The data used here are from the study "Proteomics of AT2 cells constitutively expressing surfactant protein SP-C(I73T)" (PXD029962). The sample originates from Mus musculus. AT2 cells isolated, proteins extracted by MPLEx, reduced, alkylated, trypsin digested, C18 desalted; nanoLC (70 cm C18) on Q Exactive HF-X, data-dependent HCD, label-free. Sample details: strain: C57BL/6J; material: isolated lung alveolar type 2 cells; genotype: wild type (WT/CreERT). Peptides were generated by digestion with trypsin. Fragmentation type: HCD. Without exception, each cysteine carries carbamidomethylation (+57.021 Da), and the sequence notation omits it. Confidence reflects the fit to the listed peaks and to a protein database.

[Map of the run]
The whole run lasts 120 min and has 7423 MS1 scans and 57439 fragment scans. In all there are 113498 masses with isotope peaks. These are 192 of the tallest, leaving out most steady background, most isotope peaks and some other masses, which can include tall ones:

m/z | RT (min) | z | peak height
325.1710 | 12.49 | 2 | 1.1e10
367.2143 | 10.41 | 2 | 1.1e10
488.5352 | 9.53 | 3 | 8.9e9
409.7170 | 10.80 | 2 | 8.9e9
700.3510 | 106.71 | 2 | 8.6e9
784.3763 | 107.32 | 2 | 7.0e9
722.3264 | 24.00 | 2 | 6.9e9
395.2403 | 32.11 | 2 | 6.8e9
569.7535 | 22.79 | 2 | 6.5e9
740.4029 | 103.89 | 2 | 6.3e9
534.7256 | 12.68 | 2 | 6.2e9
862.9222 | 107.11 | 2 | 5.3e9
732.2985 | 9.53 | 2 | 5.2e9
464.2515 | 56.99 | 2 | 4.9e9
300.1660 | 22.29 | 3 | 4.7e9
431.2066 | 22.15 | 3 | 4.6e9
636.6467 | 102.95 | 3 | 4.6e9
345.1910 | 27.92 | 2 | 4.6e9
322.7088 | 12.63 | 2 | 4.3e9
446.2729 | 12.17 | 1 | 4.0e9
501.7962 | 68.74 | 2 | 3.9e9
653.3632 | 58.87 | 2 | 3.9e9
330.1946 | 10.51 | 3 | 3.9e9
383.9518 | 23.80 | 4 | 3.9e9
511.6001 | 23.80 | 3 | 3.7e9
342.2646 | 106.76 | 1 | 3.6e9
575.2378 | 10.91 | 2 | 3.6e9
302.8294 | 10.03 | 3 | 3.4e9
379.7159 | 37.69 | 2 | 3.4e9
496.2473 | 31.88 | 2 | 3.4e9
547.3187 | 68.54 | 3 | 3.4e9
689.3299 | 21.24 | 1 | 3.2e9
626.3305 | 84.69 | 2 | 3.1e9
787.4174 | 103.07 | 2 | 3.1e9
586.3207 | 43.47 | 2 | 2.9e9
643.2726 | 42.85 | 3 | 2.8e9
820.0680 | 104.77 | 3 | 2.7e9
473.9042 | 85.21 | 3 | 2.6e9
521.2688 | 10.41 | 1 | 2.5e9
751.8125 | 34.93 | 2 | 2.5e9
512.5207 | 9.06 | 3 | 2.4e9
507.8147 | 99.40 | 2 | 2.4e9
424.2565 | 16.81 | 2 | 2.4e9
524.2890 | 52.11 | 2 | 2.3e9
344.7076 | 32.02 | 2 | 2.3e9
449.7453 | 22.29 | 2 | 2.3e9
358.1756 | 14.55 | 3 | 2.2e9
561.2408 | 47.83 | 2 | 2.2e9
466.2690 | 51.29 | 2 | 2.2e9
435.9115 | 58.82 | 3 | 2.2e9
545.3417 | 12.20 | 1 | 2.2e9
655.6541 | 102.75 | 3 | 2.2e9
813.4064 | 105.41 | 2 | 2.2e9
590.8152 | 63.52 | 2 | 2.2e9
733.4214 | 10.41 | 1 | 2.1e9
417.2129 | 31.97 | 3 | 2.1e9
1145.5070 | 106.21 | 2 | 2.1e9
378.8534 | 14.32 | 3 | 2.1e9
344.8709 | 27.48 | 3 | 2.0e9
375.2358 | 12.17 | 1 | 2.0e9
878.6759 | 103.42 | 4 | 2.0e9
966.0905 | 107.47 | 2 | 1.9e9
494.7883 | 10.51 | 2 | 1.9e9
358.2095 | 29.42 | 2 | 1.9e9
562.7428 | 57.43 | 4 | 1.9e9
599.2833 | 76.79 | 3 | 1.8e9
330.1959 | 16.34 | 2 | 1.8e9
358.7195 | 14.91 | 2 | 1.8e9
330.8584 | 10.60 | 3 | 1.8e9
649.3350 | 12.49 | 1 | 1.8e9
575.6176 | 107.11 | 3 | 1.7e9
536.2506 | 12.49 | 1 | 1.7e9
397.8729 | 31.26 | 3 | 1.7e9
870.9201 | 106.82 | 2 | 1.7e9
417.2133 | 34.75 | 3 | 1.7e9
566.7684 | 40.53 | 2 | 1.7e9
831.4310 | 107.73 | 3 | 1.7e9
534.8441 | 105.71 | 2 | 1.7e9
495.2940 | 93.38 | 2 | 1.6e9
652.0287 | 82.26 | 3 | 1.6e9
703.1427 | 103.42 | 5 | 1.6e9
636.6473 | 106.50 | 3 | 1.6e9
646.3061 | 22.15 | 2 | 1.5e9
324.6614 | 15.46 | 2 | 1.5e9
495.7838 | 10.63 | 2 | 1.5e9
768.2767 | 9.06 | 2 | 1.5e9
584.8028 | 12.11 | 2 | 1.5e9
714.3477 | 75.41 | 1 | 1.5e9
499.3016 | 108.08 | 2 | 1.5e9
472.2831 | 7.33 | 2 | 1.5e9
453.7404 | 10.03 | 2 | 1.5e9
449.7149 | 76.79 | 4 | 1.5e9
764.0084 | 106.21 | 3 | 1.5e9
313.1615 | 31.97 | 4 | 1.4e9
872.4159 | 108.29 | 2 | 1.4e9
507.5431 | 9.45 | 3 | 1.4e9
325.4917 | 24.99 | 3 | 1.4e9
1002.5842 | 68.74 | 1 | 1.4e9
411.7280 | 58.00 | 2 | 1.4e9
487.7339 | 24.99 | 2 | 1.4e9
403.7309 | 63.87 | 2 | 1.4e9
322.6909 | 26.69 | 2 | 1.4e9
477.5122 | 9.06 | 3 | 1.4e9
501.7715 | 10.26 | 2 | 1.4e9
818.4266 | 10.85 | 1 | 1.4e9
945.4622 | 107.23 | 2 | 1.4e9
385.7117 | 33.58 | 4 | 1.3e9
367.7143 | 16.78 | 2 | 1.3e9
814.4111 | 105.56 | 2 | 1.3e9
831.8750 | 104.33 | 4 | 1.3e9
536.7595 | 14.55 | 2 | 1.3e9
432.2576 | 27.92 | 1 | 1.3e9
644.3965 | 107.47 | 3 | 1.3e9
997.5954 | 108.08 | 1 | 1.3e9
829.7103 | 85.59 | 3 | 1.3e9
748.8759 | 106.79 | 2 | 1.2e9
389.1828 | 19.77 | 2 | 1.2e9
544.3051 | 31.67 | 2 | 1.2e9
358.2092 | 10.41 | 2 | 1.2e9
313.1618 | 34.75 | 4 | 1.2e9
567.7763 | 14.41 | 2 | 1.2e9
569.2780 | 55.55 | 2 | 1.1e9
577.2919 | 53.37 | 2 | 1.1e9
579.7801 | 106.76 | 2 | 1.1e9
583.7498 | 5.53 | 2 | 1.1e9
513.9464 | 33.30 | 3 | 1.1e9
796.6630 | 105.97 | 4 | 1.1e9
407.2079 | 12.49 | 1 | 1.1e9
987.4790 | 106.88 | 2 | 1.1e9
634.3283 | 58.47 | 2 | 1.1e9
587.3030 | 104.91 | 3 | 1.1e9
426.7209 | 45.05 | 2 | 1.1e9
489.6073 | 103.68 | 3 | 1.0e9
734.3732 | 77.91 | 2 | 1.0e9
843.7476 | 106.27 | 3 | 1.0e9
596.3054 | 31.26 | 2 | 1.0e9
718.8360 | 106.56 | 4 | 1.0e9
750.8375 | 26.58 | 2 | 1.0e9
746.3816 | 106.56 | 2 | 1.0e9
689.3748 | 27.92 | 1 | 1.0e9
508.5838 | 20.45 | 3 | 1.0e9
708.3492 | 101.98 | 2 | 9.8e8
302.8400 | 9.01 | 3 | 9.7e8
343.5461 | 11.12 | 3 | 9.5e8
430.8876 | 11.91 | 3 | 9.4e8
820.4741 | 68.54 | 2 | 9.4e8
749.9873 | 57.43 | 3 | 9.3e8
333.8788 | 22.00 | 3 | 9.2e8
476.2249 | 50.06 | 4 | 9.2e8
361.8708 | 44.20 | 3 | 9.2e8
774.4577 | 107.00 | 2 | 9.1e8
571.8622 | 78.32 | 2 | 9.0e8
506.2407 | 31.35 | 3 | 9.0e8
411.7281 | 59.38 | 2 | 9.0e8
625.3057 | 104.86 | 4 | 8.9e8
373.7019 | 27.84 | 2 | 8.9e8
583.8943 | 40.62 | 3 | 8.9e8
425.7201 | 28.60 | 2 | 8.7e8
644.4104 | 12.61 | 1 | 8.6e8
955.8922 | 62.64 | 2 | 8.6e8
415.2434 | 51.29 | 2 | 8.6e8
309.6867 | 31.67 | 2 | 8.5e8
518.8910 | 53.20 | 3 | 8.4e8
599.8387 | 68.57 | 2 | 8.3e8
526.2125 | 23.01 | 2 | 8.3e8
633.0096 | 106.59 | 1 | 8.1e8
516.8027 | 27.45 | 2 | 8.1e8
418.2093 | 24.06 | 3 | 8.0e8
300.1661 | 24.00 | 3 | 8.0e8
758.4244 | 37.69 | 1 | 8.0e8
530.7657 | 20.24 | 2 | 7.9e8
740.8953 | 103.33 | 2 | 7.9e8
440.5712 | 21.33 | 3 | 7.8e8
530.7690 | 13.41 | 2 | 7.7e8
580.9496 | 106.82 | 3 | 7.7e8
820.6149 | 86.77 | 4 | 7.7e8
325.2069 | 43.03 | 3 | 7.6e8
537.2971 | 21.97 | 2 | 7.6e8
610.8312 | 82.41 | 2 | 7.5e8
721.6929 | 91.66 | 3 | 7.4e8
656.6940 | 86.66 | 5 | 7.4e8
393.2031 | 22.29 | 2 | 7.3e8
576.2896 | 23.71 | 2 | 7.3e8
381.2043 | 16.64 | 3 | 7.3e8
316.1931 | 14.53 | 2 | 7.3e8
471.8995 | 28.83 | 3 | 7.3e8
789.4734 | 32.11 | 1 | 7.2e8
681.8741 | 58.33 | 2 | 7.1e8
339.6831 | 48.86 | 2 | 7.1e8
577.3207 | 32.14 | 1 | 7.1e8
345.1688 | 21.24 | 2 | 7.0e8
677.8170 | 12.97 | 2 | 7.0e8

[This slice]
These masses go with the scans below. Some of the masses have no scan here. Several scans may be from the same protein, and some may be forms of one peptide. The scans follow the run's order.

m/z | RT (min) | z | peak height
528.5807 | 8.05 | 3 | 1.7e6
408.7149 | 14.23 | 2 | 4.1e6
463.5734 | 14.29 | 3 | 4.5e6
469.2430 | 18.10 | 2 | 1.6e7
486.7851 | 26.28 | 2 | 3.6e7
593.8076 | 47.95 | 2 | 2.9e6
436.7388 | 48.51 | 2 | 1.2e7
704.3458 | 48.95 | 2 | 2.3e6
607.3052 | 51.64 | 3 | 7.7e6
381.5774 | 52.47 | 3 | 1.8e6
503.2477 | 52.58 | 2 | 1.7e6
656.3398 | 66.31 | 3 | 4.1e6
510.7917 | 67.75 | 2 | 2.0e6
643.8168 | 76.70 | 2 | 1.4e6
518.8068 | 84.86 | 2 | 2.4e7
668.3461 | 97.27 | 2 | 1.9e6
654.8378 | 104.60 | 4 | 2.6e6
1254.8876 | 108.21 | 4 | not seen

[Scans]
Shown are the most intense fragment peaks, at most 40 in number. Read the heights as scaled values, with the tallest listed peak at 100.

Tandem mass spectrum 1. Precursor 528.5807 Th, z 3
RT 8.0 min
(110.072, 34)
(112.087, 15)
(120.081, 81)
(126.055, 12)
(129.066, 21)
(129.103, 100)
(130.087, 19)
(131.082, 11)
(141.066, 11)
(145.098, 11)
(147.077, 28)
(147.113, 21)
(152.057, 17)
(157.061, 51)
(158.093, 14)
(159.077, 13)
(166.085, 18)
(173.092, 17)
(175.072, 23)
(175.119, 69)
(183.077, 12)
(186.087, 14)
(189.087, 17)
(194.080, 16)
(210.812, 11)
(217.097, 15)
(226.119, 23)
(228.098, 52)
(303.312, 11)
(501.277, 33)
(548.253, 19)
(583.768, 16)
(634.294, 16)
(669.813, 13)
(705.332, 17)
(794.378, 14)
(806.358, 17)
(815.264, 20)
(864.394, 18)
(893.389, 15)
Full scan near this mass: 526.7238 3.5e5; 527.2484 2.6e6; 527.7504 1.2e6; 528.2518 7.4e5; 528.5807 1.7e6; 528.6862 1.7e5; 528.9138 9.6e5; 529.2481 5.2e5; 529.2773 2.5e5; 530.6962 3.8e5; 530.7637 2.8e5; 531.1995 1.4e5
ID: SSAATANASSASCSRR
Assignment confidence: 90%
Fragment assignments: 112.087 -> imm. R-17 | 147.077 -> a2 | 157.061 -> b2-18 | 158.093 -> y1-17 | 175.072 -> b2 | 175.119 -> y1 | 228.098 -> b3-18 | 548.253 -> y10^2+ | 583.768 -> y11^2+ | 634.294 -> y12^2+ | 669.813 -> y13^2+ | 705.332 -> y14^2+ | 806.358 -> y7-17 | 893.389 -> y8-17

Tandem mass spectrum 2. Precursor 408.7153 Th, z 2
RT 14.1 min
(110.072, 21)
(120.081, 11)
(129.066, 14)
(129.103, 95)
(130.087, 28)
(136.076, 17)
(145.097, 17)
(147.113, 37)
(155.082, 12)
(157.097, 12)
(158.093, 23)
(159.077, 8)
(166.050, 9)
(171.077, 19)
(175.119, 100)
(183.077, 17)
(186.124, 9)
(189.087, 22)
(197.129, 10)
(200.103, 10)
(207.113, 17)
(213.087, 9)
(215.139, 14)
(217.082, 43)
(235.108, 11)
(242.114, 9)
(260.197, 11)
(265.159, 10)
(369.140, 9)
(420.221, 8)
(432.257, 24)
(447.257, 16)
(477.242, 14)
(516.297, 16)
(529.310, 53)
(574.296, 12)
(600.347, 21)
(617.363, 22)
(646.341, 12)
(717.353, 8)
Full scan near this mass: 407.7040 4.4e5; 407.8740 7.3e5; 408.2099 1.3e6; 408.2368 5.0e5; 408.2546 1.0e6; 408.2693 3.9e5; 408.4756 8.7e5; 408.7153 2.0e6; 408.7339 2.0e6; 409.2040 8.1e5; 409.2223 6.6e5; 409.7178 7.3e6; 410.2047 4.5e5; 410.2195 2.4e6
ID: TDAPGSIR
Assignment confidence: 98%
Fragment assignments: 158.093 -> y1-17 | 175.119 -> y1 | 189.087 -> a2 | 217.082 -> b2 | 242.114 -> PGS internal | 265.159 -> y5^2+ | 432.257 -> y4 | 529.310 -> y5 | 600.347 -> y6

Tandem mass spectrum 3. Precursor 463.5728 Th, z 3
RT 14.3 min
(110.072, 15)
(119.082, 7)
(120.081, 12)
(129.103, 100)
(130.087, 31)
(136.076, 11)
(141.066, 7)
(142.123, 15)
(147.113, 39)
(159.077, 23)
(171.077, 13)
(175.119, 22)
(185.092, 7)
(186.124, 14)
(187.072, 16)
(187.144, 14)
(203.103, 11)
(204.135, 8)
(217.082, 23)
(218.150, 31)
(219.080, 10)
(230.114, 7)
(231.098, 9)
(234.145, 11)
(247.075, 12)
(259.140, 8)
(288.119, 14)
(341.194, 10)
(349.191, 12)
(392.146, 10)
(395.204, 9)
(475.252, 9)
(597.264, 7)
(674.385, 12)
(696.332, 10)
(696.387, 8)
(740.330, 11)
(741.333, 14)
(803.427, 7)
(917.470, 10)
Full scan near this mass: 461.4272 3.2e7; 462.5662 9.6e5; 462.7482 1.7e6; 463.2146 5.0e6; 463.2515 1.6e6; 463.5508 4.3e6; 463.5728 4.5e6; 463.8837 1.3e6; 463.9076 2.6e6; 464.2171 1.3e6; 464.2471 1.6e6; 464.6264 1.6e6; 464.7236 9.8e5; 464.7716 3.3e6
ID: ITDAANEAKDNVK
Assignment confidence: 90%
Fragment assignments: 129.103 -> y1-18 | 130.087 -> y1-17 | 147.113 -> y1 | 187.144 -> a2 | 475.252 -> y4 | 674.385 -> y6 | 803.427 -> y7 | 917.470 -> y8

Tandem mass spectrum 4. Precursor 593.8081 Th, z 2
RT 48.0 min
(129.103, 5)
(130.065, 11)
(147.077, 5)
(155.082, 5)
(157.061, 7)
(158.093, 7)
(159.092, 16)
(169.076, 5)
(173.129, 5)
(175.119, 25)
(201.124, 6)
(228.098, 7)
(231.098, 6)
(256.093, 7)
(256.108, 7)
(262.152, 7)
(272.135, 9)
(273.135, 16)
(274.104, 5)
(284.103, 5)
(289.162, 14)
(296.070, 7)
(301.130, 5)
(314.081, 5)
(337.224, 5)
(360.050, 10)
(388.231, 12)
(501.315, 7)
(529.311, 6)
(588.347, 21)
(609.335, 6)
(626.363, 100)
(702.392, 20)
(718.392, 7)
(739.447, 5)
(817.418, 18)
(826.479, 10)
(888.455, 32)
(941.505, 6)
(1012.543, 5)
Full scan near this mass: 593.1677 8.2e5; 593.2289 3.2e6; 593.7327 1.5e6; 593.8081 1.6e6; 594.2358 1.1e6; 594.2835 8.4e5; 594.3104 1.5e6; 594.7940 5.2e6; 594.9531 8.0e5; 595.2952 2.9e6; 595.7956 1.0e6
ID: SSADSLPGPISR
Assignment confidence: 99%
Fragment assignments: 147.077 -> a2 | 155.082 -> PG internal | 157.061 -> b2-18 | 158.093 -> y1-17 | 173.129 -> SL-28 internal | 175.119 -> y1 | 201.124 -> SL internal | 228.098 -> b3-18 | 256.093 -> SAD-18 internal | 262.152 -> y2 | 274.104 -> SAD internal | 529.311 -> y5 | 609.335 -> y6-17 | 626.363 -> y6 | 739.447 -> y7 | 826.479 -> y8 | 941.505 -> y9 | 1012.543 -> y10

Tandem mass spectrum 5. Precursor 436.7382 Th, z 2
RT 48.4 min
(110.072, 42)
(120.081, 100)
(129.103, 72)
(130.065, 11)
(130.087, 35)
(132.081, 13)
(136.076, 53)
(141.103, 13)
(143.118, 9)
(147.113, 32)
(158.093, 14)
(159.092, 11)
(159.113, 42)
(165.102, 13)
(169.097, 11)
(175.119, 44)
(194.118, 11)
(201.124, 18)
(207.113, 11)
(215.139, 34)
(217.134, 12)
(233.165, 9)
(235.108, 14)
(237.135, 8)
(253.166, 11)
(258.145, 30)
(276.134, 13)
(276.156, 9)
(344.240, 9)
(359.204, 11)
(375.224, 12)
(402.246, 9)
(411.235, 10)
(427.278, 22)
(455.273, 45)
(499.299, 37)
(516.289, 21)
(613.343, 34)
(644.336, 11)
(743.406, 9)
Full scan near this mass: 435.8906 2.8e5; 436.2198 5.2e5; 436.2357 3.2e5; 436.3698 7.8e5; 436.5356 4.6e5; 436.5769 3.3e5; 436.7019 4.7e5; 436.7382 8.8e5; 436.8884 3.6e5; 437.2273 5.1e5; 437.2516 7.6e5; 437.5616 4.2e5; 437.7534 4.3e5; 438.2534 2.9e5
ID: ELMPAVGR
Assignment confidence: 90%
Fragment assignments: 158.093 -> y1-17 | 175.119 -> y1 | 215.139 -> a2 | 402.246 -> y4 | 499.299 -> y5

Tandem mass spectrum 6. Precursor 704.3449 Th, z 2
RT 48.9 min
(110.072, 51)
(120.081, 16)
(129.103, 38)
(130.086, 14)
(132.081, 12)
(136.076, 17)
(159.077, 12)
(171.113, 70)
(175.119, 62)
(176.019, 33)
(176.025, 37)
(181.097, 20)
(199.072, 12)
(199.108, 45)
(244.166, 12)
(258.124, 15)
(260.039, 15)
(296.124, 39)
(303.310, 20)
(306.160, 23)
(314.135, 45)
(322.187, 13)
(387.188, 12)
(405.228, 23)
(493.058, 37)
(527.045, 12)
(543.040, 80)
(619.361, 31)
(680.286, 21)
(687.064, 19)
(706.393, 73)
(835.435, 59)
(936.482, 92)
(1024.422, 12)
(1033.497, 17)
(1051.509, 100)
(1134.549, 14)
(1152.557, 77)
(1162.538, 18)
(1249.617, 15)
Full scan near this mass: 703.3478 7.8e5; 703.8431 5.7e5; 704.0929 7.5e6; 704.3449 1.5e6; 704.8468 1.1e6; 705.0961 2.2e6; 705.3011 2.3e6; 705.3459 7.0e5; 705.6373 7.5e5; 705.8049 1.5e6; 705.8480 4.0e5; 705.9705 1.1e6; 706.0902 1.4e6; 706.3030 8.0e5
ID: ASPTDTESTIVMR
Assignment confidence: 99%
Fragment assignments: 159.077 -> b2 | 171.113 -> PT-28 internal | 175.119 -> y1 | 181.097 -> PT-18 internal | 199.108 -> PT internal | 296.124 -> PTD-18 internal | 306.160 -> y2 | 314.135 -> PTD internal | 405.228 -> y3 | 619.361 -> y5 | 706.393 -> y6 | 835.435 -> y7 | 936.482 -> y8 | 1033.497 -> y9-18 | 1051.509 -> y9 | 1134.549 -> y10-18 | 1152.557 -> y10 | 1249.617 -> y11

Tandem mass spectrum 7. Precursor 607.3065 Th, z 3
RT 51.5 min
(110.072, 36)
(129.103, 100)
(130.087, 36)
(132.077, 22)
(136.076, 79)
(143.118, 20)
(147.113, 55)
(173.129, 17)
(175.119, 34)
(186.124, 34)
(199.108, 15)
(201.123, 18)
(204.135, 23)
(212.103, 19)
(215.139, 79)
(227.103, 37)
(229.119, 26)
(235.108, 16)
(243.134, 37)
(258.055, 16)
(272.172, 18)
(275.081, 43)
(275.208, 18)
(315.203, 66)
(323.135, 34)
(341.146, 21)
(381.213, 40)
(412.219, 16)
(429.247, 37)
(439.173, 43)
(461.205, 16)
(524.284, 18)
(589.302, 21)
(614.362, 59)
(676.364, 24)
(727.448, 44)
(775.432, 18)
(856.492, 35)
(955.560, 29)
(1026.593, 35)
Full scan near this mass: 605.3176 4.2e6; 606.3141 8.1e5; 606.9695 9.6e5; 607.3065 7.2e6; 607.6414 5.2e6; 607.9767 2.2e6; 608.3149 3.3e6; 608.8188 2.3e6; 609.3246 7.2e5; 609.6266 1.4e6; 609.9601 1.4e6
ID: LENCNYAVELGKNPAK
Assignment confidence: 99%
Fragment assignments: 129.103 -> y1-18 | 130.087 -> y1-17 | 136.076 -> imm. Y | 147.113 -> y1 | 186.124 -> GK internal | 201.123 -> y2-17 | 212.103 -> NP internal | 215.139 -> a2 | 229.119 -> VE internal | 235.108 -> YA internal | 243.134 -> b2 | 275.081 -> NC internal | 315.203 -> y3 | 412.219 -> y4-17 | 429.247 -> y4 | 614.362 -> y6 | 727.448 -> y7 | 856.492 -> y8 | 955.560 -> y9 | 1026.593 -> y10

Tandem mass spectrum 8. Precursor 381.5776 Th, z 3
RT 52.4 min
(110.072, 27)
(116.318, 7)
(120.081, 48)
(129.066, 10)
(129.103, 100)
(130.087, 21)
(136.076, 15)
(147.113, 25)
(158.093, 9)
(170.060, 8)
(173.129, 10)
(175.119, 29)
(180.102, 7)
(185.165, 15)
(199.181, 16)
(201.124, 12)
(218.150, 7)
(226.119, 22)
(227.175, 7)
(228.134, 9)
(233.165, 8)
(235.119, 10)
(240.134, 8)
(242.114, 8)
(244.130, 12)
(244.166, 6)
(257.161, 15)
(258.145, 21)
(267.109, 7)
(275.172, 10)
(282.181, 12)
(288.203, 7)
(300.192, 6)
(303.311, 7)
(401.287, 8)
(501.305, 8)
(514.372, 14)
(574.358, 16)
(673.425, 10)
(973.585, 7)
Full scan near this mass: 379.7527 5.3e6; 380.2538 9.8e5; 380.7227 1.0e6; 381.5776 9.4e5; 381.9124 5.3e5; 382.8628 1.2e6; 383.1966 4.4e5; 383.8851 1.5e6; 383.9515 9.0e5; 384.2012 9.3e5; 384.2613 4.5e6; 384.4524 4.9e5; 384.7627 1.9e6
ID: LLDKVSIVQK
Assignment confidence: 99%
Fragment assignments: 129.103 -> y1-18 | 130.087 -> y1-17 | 147.113 -> y1 | 199.181 -> a2 | 227.175 -> b2 | 244.166 -> y4^2+ | 257.161 -> y2-18 | 258.145 -> y2-17 | 275.172 -> y2 | 282.181 -> VSI-18 internal | 300.192 -> VSI internal | 574.358 -> y5 | 673.425 -> y6

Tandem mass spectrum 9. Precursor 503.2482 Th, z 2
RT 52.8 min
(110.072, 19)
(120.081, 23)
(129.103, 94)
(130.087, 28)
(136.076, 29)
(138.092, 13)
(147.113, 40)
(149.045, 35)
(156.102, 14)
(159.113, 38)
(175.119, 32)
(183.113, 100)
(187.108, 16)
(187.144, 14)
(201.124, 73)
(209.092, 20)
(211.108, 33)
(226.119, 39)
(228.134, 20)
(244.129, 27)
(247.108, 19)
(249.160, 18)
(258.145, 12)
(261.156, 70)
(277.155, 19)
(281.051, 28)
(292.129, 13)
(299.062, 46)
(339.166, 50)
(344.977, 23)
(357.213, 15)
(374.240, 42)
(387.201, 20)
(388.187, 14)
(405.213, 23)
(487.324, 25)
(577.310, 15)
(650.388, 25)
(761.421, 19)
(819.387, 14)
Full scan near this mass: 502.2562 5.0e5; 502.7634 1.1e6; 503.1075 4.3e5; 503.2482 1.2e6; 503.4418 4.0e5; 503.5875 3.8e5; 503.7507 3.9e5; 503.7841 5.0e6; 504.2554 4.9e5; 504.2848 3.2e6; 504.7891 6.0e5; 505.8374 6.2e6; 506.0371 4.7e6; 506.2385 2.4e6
ID: SVAMMVPDR
Assignment confidence: 90%
Fragment assignments: 159.113 -> a2 | 175.119 -> y1 | 187.108 -> b2 | 258.145 -> b3 | 387.201 -> y3 | 819.387 -> y7

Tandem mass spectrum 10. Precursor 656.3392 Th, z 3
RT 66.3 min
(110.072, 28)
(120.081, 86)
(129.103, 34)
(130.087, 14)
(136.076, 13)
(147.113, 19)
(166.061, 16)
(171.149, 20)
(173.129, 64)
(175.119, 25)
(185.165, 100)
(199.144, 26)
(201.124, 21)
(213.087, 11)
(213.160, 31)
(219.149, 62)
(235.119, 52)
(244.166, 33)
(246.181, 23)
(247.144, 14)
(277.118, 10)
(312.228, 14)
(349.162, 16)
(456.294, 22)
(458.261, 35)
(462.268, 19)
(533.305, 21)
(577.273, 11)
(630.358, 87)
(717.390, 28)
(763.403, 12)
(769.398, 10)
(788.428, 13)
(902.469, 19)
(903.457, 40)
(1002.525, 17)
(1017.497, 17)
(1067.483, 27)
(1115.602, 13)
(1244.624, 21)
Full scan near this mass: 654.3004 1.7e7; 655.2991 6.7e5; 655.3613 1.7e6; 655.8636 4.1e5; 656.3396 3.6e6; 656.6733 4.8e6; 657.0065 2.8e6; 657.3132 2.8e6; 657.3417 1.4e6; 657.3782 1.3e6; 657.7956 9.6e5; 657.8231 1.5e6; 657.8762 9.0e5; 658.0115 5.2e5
ID: IVFEPHNIDNASPATVSR
Assignment confidence: 99%
Fragment assignments: 110.072 -> imm. H | 120.081 -> imm. F | 173.129 -> TV-28 internal | 175.119 -> y1 | 185.165 -> a2 | 201.124 -> TV internal | 213.160 -> b2 | 219.149 -> VF-28 internal | 235.119 -> PH internal | 247.144 -> VF internal | 277.118 -> FE internal | 349.162 -> PHN internal | 462.268 -> y4 | 533.305 -> y5 | 577.273 -> PHNID internal | 630.358 -> y6 | 717.390 -> y7 | 788.428 -> y8 | 902.469 -> y9 | 1017.497 -> y10 | 1244.624 -> y12

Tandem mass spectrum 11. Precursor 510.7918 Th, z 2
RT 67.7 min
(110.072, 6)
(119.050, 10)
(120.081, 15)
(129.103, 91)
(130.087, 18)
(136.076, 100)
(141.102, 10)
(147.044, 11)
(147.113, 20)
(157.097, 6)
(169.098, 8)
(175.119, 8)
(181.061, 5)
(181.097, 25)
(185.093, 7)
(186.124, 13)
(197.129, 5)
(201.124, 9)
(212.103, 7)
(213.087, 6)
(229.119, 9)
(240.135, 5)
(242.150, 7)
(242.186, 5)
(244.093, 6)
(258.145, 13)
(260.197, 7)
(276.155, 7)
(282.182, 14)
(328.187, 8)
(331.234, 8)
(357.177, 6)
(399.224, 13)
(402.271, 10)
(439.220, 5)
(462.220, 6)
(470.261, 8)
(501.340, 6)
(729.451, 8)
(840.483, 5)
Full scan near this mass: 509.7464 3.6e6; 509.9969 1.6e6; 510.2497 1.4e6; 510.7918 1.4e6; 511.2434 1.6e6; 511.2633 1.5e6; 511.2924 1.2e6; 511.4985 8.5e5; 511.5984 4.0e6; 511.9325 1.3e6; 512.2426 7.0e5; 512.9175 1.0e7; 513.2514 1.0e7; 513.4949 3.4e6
ID: YQDIVAAIK
Assignment confidence: 99%
Fragment assignments: 129.103 -> y1-18 | 130.087 -> y1-17 | 136.076 -> imm. Y | 147.113 -> y1 | 242.150 -> VAA internal | 242.186 -> y2-18 | 260.197 -> y2 | 328.187 -> DIV internal | 331.234 -> y3 | 357.177 -> QDI internal | 399.224 -> DIVA internal | 402.271 -> y4 | 501.340 -> y5 | 729.451 -> y7 | 840.483 -> y8-17

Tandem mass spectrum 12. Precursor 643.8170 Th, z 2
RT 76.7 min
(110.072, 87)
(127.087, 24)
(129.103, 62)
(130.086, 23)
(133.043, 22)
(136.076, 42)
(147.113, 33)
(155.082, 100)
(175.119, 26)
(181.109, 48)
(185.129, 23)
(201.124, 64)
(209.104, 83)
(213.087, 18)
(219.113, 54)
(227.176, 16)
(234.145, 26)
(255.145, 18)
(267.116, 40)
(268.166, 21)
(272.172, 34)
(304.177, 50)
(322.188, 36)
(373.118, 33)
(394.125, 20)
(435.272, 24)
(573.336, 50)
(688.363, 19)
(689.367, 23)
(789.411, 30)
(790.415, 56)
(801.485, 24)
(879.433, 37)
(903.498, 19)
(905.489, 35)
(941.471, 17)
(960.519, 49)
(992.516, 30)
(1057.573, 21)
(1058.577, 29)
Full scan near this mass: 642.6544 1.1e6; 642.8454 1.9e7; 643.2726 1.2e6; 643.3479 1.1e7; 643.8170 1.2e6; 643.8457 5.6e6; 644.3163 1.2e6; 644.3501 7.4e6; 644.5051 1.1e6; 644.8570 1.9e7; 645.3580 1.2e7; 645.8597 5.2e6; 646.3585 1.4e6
ID: YMIGEIQYGGR
Assignment confidence: 90%
Fragment assignments: 136.076 -> imm. Y | 175.119 -> y1 | 267.116 -> a2 | 879.433 -> y8 | 992.516 -> y9

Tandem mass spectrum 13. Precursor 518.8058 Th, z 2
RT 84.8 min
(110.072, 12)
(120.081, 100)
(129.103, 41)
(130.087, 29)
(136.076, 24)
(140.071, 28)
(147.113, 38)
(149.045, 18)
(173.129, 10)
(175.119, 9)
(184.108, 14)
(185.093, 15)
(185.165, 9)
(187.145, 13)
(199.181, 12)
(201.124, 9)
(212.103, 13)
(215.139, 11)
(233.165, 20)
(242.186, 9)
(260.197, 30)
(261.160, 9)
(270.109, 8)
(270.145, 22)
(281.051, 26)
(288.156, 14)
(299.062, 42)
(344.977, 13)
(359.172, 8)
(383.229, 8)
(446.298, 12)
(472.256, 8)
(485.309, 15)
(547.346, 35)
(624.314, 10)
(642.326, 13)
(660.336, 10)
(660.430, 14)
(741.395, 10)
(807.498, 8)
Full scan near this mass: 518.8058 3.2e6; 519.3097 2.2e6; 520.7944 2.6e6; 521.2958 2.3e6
ID: QTFITSVIK
Assignment confidence: 99%
Fragment assignments: 120.081 -> imm. F | 129.103 -> y1-18 | 130.087 -> y1-17 | 147.113 -> y1 | 212.103 -> b2-18 | 215.139 -> y4-17^2+ | 233.165 -> FI-28 internal | 242.186 -> y2-18 | 260.197 -> y2 | 261.160 -> FI internal | 270.145 -> TSV-18 internal | 288.156 -> TSV internal | 359.172 -> b3-18 | 446.298 -> y4 | 472.256 -> b4-18 | 547.346 -> y5 | 660.336 -> b6-18 | 660.430 -> y6 | 807.498 -> y7

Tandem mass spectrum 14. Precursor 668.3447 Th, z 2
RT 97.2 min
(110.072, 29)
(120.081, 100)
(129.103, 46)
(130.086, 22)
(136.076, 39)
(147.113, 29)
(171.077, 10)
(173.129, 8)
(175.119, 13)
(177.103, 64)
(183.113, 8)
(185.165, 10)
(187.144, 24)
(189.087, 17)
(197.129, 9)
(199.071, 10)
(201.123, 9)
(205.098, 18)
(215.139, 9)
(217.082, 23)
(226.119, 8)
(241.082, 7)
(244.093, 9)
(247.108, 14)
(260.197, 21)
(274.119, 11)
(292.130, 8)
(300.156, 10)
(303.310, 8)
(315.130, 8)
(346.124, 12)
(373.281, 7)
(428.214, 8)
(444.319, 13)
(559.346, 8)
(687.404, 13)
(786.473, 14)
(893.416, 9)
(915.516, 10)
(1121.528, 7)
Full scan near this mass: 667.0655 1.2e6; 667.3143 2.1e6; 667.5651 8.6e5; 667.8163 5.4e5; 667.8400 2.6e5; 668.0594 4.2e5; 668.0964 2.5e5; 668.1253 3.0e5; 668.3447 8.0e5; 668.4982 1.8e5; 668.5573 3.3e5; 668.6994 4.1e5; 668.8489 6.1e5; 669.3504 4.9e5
ID: GFSEEVQDALIK
Assignment confidence: 99%
Fragment assignments: 120.081 -> imm. F | 129.103 -> y1-18 | 130.086 -> y1-17 | 147.113 -> y1 | 177.103 -> a2 | 189.087 -> SE-28 internal | 199.071 -> SE-18 internal | 205.098 -> b2 | 217.082 -> SE internal | 244.093 -> QD internal | 260.197 -> y2 | 274.119 -> b3-18 | 292.130 -> b3 | 300.156 -> DAL internal | 315.130 -> QDA internal | 346.124 -> SEE internal | 373.281 -> y3 | 428.214 -> QDAL internal | 444.319 -> y4 | 559.346 -> y5 | 687.404 -> y6 | 786.473 -> y7 | 915.516 -> y8

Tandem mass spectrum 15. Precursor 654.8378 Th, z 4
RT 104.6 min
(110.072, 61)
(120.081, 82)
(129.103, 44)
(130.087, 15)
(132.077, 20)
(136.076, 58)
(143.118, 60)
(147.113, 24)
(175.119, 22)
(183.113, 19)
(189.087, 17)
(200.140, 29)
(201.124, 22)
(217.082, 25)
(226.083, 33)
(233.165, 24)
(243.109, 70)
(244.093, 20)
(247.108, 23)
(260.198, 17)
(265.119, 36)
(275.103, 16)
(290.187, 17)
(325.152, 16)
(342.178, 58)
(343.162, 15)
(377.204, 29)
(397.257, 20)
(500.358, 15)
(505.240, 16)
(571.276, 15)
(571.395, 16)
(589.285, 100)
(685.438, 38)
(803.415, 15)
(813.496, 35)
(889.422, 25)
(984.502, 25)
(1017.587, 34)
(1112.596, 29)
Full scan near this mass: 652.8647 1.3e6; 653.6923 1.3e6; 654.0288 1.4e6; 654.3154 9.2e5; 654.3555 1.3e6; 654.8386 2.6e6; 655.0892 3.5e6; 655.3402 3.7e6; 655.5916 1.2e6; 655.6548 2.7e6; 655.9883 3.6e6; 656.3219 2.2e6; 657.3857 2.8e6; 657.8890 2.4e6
ID: NQVYTQLSEVDQVKEDLTEHIK
Assignment confidence: 90%
Fragment assignments: 110.072 -> imm. H | 129.103 -> y1-18 | 130.087 -> y1-17 | 136.076 -> imm. Y | 147.113 -> y1 | 226.083 -> b2-17 | 243.109 -> b2 | 260.198 -> y2 | 325.152 -> b3-17 | 342.178 -> b3 | 343.162 -> VDQ internal | 397.257 -> y3 | 505.240 -> b4 | 984.502 -> y8 | 1112.596 -> y9

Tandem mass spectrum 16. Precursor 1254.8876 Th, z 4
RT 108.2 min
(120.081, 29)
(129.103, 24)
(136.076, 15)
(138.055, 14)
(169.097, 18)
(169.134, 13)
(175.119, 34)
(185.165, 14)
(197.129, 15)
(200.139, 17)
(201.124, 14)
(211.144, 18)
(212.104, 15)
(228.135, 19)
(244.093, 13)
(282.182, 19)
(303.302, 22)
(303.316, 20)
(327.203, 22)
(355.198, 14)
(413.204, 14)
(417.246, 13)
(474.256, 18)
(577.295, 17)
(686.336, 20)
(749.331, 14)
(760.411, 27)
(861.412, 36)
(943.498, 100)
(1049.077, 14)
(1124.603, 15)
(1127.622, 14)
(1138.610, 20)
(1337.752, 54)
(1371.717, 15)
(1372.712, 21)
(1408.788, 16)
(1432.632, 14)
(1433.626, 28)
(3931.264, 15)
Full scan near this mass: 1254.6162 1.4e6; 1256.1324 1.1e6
ID: unknown

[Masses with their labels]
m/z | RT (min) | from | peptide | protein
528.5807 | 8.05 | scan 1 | SSAATANASSASCSRR | Ckap4
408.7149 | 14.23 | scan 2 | TDAPGSIR | Nme7
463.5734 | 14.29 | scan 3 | ITDAANEAKDNVK | Dnah5
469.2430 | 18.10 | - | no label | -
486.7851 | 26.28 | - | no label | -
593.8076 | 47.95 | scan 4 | SSADSLPGPISR | Ncoa5
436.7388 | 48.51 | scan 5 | ELMPAVGR | Herc4
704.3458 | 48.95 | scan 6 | ASPTDTESTIVMR | Dnah5
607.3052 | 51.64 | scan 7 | LENCNYAVELGKNPAK | Pls3
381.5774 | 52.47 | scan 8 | LLDKVSIVQK | Mia2
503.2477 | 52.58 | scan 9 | SVAMMVPDR | Dnah5
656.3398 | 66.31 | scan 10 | IVFEPHNIDNASPATVSR | Dnah5
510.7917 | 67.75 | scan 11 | YQDIVAAIK | Dnah5
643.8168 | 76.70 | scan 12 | YMIGEIQYGGR | Dnah5
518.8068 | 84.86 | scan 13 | QTFITSVIK | Chia
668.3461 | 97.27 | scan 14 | GFSEEVQDALIK | Dnah5
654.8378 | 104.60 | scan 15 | NQVYTQLSEVDQVKEDLTEHIK | Mia2
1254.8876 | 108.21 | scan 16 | no label | -

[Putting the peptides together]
- Scans 3, 6, 9, 10, 11, 12 and 14: 7 peptides of Dynein axonemal heavy chain 5 (Dnah5, Q8VHE6). These scans cover residues 334-346, 511-519, 2100-2108, 2168-2180, 2372-2389, 2751-2762 and 4241-4251 of its 4621 residues.
- Scans 8 and 15: 2 peptides of Melanoma inhibitory activity protein 2 (Mia2, Q91ZV0). These scans cover residues 682-691 and 929-950 of its 1396 residues.